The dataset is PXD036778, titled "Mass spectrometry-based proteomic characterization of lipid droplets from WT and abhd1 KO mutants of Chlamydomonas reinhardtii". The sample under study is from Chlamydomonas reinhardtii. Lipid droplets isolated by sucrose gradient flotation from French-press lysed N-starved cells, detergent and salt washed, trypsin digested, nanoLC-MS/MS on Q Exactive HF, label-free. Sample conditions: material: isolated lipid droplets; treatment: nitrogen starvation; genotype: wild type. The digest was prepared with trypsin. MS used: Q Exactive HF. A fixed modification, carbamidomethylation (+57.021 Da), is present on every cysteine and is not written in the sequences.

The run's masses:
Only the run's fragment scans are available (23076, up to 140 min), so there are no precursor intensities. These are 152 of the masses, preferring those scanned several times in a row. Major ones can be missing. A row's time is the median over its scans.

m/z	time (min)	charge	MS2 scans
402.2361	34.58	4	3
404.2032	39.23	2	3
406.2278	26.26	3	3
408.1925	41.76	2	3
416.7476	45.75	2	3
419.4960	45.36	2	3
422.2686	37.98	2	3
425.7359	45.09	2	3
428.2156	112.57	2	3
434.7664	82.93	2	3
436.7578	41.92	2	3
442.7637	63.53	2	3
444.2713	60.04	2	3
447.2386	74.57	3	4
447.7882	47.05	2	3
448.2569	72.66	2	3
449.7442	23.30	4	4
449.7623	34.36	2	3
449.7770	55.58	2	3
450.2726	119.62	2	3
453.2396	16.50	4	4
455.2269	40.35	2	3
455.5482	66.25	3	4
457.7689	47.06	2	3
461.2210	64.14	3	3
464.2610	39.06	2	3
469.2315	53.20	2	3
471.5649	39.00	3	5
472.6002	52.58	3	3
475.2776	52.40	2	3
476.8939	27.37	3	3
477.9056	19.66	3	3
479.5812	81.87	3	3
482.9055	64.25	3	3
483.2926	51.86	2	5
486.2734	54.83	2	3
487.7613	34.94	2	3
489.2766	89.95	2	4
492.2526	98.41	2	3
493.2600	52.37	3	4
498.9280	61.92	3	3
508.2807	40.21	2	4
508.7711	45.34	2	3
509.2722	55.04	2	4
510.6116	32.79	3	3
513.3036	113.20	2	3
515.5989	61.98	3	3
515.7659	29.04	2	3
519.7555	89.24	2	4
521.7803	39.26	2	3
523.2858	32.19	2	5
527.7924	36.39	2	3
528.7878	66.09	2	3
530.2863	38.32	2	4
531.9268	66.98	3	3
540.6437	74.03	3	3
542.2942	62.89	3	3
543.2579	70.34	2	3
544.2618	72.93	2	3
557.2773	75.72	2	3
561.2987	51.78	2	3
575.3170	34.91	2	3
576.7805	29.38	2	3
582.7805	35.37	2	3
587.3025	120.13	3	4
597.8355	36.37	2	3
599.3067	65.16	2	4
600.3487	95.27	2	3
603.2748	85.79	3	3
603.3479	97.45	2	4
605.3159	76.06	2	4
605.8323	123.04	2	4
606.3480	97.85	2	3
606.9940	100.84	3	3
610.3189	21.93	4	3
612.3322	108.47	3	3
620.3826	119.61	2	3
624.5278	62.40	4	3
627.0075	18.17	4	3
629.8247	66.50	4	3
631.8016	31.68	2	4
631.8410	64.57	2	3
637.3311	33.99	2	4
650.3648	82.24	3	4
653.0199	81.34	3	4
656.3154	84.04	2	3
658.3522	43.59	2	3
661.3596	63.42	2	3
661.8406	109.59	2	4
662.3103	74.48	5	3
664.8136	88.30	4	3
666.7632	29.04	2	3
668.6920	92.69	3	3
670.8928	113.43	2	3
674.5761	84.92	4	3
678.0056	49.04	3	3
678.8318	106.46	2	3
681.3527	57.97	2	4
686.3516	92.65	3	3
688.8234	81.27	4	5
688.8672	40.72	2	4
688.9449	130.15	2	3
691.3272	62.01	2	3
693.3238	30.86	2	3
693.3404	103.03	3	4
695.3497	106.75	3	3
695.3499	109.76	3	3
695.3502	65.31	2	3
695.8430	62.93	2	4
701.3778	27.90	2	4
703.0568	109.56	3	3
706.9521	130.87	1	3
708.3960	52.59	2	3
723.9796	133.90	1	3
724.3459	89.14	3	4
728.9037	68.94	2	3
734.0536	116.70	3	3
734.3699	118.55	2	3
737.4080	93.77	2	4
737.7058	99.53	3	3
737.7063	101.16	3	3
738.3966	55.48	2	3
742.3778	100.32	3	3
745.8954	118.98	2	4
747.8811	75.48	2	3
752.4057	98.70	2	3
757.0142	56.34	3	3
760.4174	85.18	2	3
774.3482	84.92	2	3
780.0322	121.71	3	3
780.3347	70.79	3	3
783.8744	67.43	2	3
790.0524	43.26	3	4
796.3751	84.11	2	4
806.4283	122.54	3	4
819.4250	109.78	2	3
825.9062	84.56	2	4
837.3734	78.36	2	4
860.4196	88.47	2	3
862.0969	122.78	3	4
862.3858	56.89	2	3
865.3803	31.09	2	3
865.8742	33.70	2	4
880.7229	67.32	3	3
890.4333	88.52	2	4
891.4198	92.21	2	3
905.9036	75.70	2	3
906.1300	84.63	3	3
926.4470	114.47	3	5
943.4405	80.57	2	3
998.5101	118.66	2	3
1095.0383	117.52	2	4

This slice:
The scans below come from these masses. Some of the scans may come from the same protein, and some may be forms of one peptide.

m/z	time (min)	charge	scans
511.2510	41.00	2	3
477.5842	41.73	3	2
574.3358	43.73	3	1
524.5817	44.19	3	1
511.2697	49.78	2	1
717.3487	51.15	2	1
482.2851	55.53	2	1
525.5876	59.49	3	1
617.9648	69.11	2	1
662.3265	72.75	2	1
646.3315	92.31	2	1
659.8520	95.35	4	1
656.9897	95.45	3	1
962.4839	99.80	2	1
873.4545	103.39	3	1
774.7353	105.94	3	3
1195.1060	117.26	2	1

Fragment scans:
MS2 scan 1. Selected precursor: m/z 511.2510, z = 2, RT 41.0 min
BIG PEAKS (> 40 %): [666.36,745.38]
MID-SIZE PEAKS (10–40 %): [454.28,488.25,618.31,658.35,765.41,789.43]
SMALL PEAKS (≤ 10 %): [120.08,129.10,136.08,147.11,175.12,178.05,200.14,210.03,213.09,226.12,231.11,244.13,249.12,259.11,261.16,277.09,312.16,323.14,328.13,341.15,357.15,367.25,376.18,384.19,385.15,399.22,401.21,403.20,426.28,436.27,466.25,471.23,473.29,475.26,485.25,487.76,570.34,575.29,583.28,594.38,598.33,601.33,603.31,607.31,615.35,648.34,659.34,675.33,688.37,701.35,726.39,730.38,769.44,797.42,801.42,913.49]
Leading candidate: EFSGISPER
Certainty: firm, 99%
Close rivals: none
Source protein: Dolichyl-diphosphooligosaccharide--protein glycosyltransferase subunit DAD1 (CHLRE_02g108400v5, A8I3Q3)
Explained peaks: 745.38 is y7; 488.25 is y4; 658.35 is y6; 601.33 is y5; 401.21 is y3; 249.12 is a2; 175.12 is y1; 384.19 is y3-NH3; 120.08 is Imm-F; 259.11 is b2-H2O
Looks chimeric with: RPLSPDVM[+15.9949]EIDNK, 3+, precursor 510.59. Ions: 147.11 is y1; 261.16 is y2; 367.25 is b3; 376.18 is y3; 454.28 is b4; 618.31 is y5; 666.36 is b6

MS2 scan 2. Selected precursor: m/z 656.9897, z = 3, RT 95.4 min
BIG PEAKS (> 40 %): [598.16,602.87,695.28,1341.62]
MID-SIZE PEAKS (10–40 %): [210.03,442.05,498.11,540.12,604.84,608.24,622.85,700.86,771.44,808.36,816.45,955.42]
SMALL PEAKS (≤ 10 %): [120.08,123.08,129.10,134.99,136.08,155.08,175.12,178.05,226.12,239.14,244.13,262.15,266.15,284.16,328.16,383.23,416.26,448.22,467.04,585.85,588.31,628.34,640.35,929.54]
Leading candidate: ATAAGQKPFAAFLSCADSR
Certainty: firm, 99%
Close rivals: none
Source protein: Carbonic anhydrase (beta-CA2, Q39590)
Explained peaks: 1341.62 is y12; 695.28 is y6; 955.42 is y8; 808.36 is y7; 608.24 is y5; 262.15 is y2; 120.08 is Imm-F; 226.12 is b3-H2O; 175.12 is y1; 628.34 is b7; 448.22 is y4; 155.08 is b2-H2O; 244.13 is b3; 328.16 is int. AAGQ

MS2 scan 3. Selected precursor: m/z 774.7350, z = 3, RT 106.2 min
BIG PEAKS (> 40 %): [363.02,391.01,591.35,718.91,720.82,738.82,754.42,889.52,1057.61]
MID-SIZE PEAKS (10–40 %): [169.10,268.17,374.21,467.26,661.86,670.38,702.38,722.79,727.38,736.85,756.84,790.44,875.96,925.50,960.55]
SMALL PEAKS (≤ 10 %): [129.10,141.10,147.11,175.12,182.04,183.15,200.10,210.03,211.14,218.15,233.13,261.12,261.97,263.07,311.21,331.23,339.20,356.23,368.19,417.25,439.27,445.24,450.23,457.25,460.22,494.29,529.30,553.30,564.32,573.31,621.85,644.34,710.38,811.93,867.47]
Leading candidate: DM[+15.9949]PIVQDAPPPGGFPTIRIER
Certainty: firm, 99%
Close rivals: none
Source protein: NADH dehydrogenase [ubiquinone] 1 alpha subcomplex subunit 13 (CHLRE_16g664600v5, Q6UP32)
Explained peaks: 754.42 is y14^2; 718.91 is y13^2; 670.38 is y12^2; 925.50 is y17^2; 661.86 is y12-NH3^2; 875.96 is y16^2; 811.93 is y15^2; 621.85 is y11^2; 263.07 is b2; 564.32 is y10-H2O^2; 175.12 is y1; 457.25 is int. M[+15.9949]PIV; 553.30 is int. PIVQD

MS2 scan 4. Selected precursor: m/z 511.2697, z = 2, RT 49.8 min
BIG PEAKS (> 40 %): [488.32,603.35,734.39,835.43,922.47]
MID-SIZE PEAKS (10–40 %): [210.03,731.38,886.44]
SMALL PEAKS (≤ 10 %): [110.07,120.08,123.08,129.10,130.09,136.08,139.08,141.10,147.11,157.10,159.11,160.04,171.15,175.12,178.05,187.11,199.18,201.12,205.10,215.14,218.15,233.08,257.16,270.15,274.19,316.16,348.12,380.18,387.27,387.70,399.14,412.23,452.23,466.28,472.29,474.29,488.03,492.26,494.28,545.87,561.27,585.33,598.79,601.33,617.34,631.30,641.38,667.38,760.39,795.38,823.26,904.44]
Leading candidate: VSTMDTLVR
Certainty: firm, 99%
Close rivals: none
Source protein: YdbS-like PH domain-containing protein (CHLRE_01g025350v5, A0A2K3E6F2)
Explained peaks: 922.47 is y8; 835.43 is y7; 603.35 is y5; 734.39 is y6; 488.32 is y4; 175.12 is y1; 270.15 is b3-H2O; 159.11 is a2; 274.19 is y2; 187.11 is b2; 387.27 is y3; 257.16 is y2-NH3; 215.14 is int. TL

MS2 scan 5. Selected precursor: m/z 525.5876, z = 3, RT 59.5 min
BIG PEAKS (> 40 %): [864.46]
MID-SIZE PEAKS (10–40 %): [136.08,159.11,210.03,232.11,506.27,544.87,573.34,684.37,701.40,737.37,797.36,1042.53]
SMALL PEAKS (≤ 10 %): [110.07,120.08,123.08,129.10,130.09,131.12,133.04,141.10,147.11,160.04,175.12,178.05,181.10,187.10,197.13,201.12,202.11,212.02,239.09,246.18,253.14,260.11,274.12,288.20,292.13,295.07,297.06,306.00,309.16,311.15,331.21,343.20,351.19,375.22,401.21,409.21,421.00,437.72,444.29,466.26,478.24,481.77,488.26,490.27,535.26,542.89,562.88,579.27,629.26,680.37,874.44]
Leading candidate: CVICPAHGTAFDVK
Certainty: firm, 99%
Close rivals: none
Source protein: Uncharacterized protein (CHLRE_02g093650v5, A8I9I9)
Explained peaks: 232.11 is a2; 1042.53 is y10; 737.37 is y7; 246.18 is y2; 874.44 is y8; 437.72 is y8^2; 129.10 is y1-H2O; 680.37 is y6; 147.11 is y1; 260.11 is b2; 535.26 is int. PAHGTA; 120.08 is Imm-F; 110.07 is Imm-H; 130.09 is y1-NH3; 133.04 is a1; 490.27 is y4-H2O

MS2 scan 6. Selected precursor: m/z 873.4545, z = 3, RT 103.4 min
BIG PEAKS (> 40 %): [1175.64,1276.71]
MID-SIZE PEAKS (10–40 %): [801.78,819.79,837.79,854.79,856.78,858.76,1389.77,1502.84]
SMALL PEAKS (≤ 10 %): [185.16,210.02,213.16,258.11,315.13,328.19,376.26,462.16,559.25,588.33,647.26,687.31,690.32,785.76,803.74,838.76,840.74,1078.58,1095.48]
Leading candidate: LVDAANAM[+15.9949]DQAIITPNEFAQIKTK
Certainty: good, 90%
Close rivals: none
Source protein: YdbS-like PH domain-containing protein (CHLRE_01g025350v5, A0A2K3E6F2)
Explained peaks: 1175.64 is y10; 1276.71 is y11; 1389.77 is y12; 1502.84 is y13; 588.33 is y10^2; 687.31 is int. PNEFAQ; 1078.58 is y9; 185.16 is a2; 328.19 is b3; 559.25 is int. PNEFA; 258.11 is int. DAA; 315.13 is int. DQA; 213.16 is b2; 376.26 is y3

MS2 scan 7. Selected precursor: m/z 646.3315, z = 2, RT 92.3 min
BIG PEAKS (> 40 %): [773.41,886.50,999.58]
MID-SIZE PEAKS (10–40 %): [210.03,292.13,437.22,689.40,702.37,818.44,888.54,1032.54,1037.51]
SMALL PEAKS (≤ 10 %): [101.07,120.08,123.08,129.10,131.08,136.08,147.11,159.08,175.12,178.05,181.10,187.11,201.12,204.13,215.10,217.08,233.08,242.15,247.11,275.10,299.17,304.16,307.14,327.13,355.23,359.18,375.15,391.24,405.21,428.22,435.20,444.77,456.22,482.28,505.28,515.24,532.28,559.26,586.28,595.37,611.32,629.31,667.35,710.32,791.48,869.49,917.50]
Leading candidate: SATDVEALNMLK
Certainty: firm, 99%
Close rivals: none
Source protein: NADH dehydrogenase subunit 4L (CHLRE_09g402552v5, Q84K56)
Explained peaks: 818.44 is y7; 1032.54 is y9; 689.40 is y6; 917.50 is y8; 159.08 is b2; 505.28 is y4; 131.08 is a2; 375.15 is b4; 129.10 is y1-H2O; 391.24 is y3; 147.11 is y1

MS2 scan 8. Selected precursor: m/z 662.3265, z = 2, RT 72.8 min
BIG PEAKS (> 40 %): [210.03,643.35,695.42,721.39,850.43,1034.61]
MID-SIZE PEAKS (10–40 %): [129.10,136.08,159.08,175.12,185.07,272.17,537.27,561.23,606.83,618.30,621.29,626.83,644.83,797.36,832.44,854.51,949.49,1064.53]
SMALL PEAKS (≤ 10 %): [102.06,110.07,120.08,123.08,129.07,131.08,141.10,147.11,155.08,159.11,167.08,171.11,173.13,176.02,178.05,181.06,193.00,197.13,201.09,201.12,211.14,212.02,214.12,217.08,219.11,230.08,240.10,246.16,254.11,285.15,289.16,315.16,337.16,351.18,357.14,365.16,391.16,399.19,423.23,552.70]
Compared with scan 7, this peptide measures about 31.99 Da heavier. Recurring here: scan 7's b2 and y1. Shifted by that mass: that scan's y3 to 423.23, y4 to 537.27, y6 to 721.39, y7 to 850.43, y8 to 949.49.
Leading candidate: SATDVEALNM[+31.9898]LK
Certainty: good, 90%
Close rivals: none
Source protein: NADH dehydrogenase subunit 4L (CHLRE_09g402552v5, Q84K56)
Explained peaks: 850.43 is y7; 721.39 is y6; 949.49 is y8; 1064.53 is y9; 537.27 is y4; 129.10 is y1-H2O; 159.08 is b2; 423.23 is y3; 147.11 is y1; 131.08 is a2; 357.14 is b4-H2O; 391.16 is int. LNM[+31.9898]; 102.06 is Imm-E

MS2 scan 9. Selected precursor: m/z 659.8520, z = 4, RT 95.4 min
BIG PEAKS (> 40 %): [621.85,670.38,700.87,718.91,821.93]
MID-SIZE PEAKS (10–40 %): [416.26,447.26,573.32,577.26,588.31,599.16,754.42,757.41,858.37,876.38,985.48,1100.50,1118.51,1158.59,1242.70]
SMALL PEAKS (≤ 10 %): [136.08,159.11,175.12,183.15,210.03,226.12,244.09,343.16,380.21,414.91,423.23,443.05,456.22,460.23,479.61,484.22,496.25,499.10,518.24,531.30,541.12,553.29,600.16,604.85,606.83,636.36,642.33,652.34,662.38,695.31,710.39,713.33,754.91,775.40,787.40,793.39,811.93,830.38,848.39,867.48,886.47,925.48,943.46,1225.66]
Compared with scan 3, this peptide measures about 314.20 Da heavier. The peaks in common include scan 3's y1, y11^2, y12^2, y13^2, y14^2 and y15^2. Moved by the same mass: that scan's b2 to 577.26 (b5 here).
Leading candidate: SVKDM[+15.9949]PIVQDAPPPGGFPTIRIER
Certainty: firm, 99%
Close rivals: none
Source protein: NADH dehydrogenase [ubiquinone] 1 alpha subcomplex subunit 13 (CHLRE_16g664600v5, Q6UP32)
Explained peaks: 670.38 is y12^2; 718.91 is y13^2; 621.85 is y11^2; 754.42 is y14^2; 1158.59 is b22-NH3^2; 577.26 is b5; 1242.70 is y11; 447.26 is y12^3; 573.32 is y10^2; 414.91 is y11^3; 811.93 is y15^2; 1225.66 is y22^2; 479.61 is y13^3; 925.48 is b18^2; 787.40 is b7; 175.12 is y1; 886.47 is b8; 710.39 is y13-NH3^2; 244.09 is int. QD; 159.11 is a2; 456.22 is int. PPGGF; 343.16 is int. VQD
Looks chimeric with: ESERPNYLELPQPVRYEDIQR, 4+, precursor 658.58. Ions: 416.26 is y3; 713.33 is b6; 876.38 is b7; 1118.51 is b9

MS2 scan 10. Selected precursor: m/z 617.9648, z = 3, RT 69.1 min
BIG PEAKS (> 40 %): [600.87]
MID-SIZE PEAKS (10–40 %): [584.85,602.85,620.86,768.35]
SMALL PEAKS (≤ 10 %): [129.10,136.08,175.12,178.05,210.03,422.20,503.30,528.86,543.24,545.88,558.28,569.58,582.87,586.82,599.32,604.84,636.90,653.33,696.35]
Leading candidate: VPLQEEM[+15.9949]AGLDAANYSK
Certainty: tentative, 60%
Close rivals: something unlisted (tentative, 40%)
Source protein: Ammonium transporter (Amt1;1, Q8RUT6), if the peptide is right
Explained peaks: 768.35 is y7; 696.35 is b6; 653.33 is y6; 129.10 is y1-H2O; 136.08 is Imm-Y

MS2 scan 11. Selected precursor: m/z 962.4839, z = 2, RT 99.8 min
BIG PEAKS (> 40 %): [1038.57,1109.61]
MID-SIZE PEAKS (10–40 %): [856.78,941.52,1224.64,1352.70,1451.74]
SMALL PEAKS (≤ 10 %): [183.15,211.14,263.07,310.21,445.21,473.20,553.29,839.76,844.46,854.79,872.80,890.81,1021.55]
Leading candidate: DM[+15.9949]PIVQDAPPPGGFPTIR
Certainty: good, 90%
Close rivals: none
Source protein: NADH dehydrogenase [ubiquinone] 1 alpha subcomplex subunit 13 (CHLRE_16g664600v5, Q6UP32)
Explained peaks: 1038.57 is y10; 1109.61 is y11; 1451.74 is y14; 1352.70 is y13; 1224.64 is y12; 941.52 is y9; 1021.55 is y10-NH3; 473.20 is b4; 445.21 is a4; 183.15 is int. PI-CO; 263.07 is b2; 844.46 is y8; 310.21 is int. PIV; 211.14 is int. PI

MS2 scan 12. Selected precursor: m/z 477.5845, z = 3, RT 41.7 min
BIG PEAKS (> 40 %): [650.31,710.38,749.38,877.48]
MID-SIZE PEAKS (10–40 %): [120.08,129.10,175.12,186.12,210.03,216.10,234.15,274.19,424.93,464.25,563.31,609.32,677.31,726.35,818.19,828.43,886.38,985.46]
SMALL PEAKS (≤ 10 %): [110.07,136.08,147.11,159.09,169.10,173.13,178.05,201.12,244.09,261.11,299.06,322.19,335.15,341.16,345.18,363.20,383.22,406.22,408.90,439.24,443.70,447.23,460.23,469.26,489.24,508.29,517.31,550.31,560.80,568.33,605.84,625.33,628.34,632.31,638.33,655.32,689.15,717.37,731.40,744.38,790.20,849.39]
Leading candidate: NVPGWKVGESTTR
Certainty: firm, 99%
Close rivals: none
Source protein: NADH dehydrogenase [ubiquinone] 1 alpha subcomplex subunit 13 (CHLRE_16g664600v5, Q6UP32)
Explained peaks: 749.38 is y7; 650.31 is y6; 877.48 is y8; 609.32 is y11^2; 186.12 is a2; 175.12 is y1; 464.25 is y4; 159.09 is Imm-W; 341.16 is int. PGW; 439.24 is y8^2; 560.80 is y10^2; 469.26 is int. PGWK; 568.33 is int. PGWKV

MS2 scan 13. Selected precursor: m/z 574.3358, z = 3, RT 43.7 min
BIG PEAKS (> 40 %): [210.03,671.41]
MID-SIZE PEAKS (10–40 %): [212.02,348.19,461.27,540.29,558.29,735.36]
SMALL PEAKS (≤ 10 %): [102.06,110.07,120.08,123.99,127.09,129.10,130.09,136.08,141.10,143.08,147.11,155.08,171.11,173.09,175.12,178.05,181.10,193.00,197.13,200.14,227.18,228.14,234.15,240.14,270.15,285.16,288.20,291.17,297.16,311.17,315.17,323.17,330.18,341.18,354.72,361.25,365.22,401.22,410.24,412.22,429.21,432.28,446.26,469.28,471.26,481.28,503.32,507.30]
Leading candidate: not identified

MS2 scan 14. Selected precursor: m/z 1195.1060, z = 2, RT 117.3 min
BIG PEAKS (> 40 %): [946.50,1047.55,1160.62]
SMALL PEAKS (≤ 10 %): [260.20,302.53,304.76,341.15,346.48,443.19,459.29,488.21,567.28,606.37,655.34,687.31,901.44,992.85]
Compared with scan 6, this peptide measures about 229.14 Da lighter. Shifted by that mass: scan 6's y10 to 946.50 (y8 here), y11 to 1047.55 (y9 here), y12 to 1160.62 (y10 here).
Leading candidate: LVDAANAM[+15.9949]DQAIITPNEFAQIK
Certainty: good, 90%
Close rivals: none
Source protein: YdbS-like PH domain-containing protein (CHLRE_01g025350v5, A0A2K3E6F2)
Explained peaks: 946.50 is y8; 1047.55 is y9; 1160.62 is y10; 655.34 is b7; 341.15 is int. PNE; 687.31 is int. PNEFAQ; 567.28 is b6-NH3; 606.37 is y5; 459.29 is y4; 488.21 is int. PNEF; 260.20 is y2

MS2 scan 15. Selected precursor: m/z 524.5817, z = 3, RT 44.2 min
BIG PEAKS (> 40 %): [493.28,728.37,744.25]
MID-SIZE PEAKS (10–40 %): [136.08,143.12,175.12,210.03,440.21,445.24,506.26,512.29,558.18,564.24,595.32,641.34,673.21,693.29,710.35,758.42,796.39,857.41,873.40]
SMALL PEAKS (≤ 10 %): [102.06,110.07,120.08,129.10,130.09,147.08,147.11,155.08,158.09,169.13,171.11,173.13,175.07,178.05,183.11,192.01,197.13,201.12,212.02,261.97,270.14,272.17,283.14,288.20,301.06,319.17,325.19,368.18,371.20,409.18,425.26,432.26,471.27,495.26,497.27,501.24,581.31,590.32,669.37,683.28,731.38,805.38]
Leading candidate: GLLSDDNESESHLR
Certainty: firm, 99%
Close rivals: none
Source protein: Uncharacterized protein (CHLRE_16g658526v5, A0A2K3CTC6)
Explained peaks: 728.37 is y6; 857.41 is y7; 512.29 is y4; 641.34 is y5; 175.12 is y1; 143.12 is a2; 171.11 is b2; 425.26 is y3; 288.20 is y2; 110.07 is Imm-H; 158.09 is y1-NH3; 102.06 is Imm-E
Looks chimeric with: SSYDYLGSR, 2+, precursor 524.24. Ions: 175.07 is b2; 319.17 is y3; 432.26 is y4; 595.32 is y5; 710.35 is y6

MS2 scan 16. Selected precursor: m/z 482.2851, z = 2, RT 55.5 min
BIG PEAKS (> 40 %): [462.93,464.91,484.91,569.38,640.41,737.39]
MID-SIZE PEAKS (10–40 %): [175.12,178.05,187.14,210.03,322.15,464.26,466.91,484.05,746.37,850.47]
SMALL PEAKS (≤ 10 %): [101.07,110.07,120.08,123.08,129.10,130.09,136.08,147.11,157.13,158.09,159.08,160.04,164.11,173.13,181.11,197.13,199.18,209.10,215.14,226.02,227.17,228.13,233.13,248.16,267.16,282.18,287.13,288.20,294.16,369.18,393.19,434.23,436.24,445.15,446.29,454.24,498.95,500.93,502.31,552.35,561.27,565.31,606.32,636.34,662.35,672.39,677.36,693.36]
Leading candidate: ILTANIYR
Certainty: tentative, 50%
Close rivals: LITANLYR (tentative, 50%)
Source protein: Prostaglandin E synthase 2 (CHLRE_07g319100v5, A0A2K3DIW8)
Explained peaks (top candidate): 737.39 is y6; 850.47 is y7; 175.12 is y1; 565.31 is y4; 199.18 is a2; 636.34 is y5; 136.08 is Imm-Y; 158.09 is y1-NH3; 227.17 is b2

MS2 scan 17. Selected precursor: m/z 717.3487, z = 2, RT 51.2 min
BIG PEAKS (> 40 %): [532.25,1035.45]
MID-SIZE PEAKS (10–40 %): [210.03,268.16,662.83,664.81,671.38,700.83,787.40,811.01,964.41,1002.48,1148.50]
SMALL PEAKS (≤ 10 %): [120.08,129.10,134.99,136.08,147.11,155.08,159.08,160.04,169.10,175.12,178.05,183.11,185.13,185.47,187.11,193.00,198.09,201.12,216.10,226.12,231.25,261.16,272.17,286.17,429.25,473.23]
Leading candidate: VSVLASETDPM[+31.9898]PR
Certainty: good, 90%
Close rivals: none
Source protein: YdbS-like PH domain-containing protein (CHLRE_01g025350v5, A0A2K3E6F2)
Explained peaks: 532.25 is y4; 1035.45 is y9; 964.41 is y8; 268.16 is b3-H2O; 175.12 is y1; 187.11 is b2; 286.17 is b3; 169.10 is b2-H2O; 272.17 is y2; 159.08 is int. AS; 185.13 is int. LA

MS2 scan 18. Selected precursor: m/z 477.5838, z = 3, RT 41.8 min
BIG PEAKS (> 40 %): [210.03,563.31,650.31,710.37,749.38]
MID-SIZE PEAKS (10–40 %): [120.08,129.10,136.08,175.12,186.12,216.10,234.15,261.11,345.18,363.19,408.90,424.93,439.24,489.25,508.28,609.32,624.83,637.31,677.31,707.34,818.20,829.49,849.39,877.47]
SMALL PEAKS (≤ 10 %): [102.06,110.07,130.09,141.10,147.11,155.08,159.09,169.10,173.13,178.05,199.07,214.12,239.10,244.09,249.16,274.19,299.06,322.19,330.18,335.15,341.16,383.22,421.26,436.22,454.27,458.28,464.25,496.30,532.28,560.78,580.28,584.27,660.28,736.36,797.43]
The same precursor as scan 12 and at about the same time. Shared peaks include scan 12's y1, y4, y6, y7, y8, y8^2, y10^2 and y11^2.
Leading candidate: NVPGWKVGESTTR
Certainty: firm, 99%
Close rivals: none
Source protein: NADH dehydrogenase [ubiquinone] 1 alpha subcomplex subunit 13 (CHLRE_16g664600v5, Q6UP32)
Explained peaks: 749.38 is y7; 650.31 is y6; 877.47 is y8; 186.12 is a2; 175.12 is y1; 609.32 is y11^2; 439.24 is y8^2; 159.09 is Imm-W; 341.16 is int. PGW; 464.25 is y4; 560.78 is y10^2; 532.28 is y9^2; 102.06 is Imm-E; 214.12 is b2

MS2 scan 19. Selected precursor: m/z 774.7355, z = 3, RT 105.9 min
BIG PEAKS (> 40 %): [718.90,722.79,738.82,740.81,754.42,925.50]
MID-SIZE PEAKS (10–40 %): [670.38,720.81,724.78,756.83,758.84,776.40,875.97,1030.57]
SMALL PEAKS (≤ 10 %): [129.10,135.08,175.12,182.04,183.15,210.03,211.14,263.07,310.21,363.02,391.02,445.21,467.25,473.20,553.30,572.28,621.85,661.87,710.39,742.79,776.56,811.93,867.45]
The same precursor as scan 3 and at about the same time. The peaks in common include scan 3's y1, y11^2, y12^2, y13^2, y14^2, y15^2, y16^2 and y17^2.
Leading candidate: DM[+15.9949]PIVQDAPPPGGFPTIRIER
Certainty: good, 90%
Close rivals: none
Source protein: NADH dehydrogenase [ubiquinone] 1 alpha subcomplex subunit 13 (CHLRE_16g664600v5, Q6UP32)
Explained peaks: 754.42 is y14^2; 718.90 is y13^2; 925.50 is y17^2; 1030.57 is y19^2; 670.38 is y12^2; 875.97 is y16^2; 811.93 is y15^2; 661.87 is y12-NH3^2; 710.39 is y13-NH3^2; 621.85 is y11^2; 867.45 is y16-NH3^2; 263.07 is b2; 183.15 is int. PI-CO; 211.14 is int. PI; 310.21 is int. PIV; 473.20 is b4; 175.12 is y1; 553.30 is int. PIVQD; 445.21 is a4

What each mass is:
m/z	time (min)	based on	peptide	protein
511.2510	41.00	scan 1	EFSGISPER	Dolichyl-diphosphooligosaccharide--protein glycosyltransferase subunit DAD1 (A8I3Q3)
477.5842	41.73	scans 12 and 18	NVPGWKVGESTTR	NADH dehydrogenase [ubiquinone] 1 alpha subcomplex subunit 13 (Q6UP32)
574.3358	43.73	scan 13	unassigned	-
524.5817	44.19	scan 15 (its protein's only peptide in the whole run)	GLLSDDNESESHLR	Uncharacterized protein (A0A2K3CTC6) (rests on one peptide)
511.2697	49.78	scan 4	VSTMDTLVR	YdbS-like PH domain-containing protein (A0A2K3E6F2)
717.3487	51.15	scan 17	VSVLASETDPM[+31.9898]PR	YdbS-like PH domain-containing protein (A0A2K3E6F2)
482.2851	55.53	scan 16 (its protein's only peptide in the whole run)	ILTANIYR (I or L uncertain)	Prostaglandin E synthase 2 (A0A2K3DIW8) (rests on one peptide)
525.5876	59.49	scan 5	CVICPAHGTAFDVK	Uncharacterized protein (A8I9I9)
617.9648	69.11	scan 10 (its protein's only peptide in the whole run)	VPLQEEM[+15.9949]AGLDAANYSK (uncertain)	Amt1;1, if the peptide is right (rests on one peptide)
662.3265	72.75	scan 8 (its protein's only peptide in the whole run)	SATDVEALNM[+31.9898]LK	NADH dehydrogenase subunit 4L (Q84K56) (rests on one peptide)
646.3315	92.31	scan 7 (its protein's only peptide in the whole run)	SATDVEALNMLK	NADH dehydrogenase subunit 4L (Q84K56) (rests on one peptide)
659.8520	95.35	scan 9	SVKDM[+15.9949]PIVQDAPPPGGFPTIRIER	NADH dehydrogenase [ubiquinone] 1 alpha subcomplex subunit 13 (Q6UP32)
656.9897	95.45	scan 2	ATAAGQKPFAAFLSCADSR	beta-CA2
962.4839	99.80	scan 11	DM[+15.9949]PIVQDAPPPGGFPTIR	NADH dehydrogenase [ubiquinone] 1 alpha subcomplex subunit 13 (Q6UP32)
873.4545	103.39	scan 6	LVDAANAM[+15.9949]DQAIITPNEFAQIKTK	YdbS-like PH domain-containing protein (A0A2K3E6F2)
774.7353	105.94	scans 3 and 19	DM[+15.9949]PIVQDAPPPGGFPTIRIER	NADH dehydrogenase [ubiquinone] 1 alpha subcomplex subunit 13 (Q6UP32)
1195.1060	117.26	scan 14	LVDAANAM[+15.9949]DQAIITPNEFAQIK	YdbS-like PH domain-containing protein (A0A2K3E6F2)

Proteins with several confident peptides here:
- Scans 3, 9, 11, 12, 18 and 19: 4 peptides of NADH dehydrogenase [ubiquinone] 1 alpha subcomplex subunit 13 (CHLRE_16g664600v5, Q6UP32). These scans cover residues 14-37 and 114-126 of its 142 residues.
- Scans 4, 6, 14 and 17: 4 peptides of YdbS-like PH domain-containing protein (CHLRE_01g025350v5, A0A2K3E6F2). These scans cover residues 124-132 and 146-182 of its 189 residues.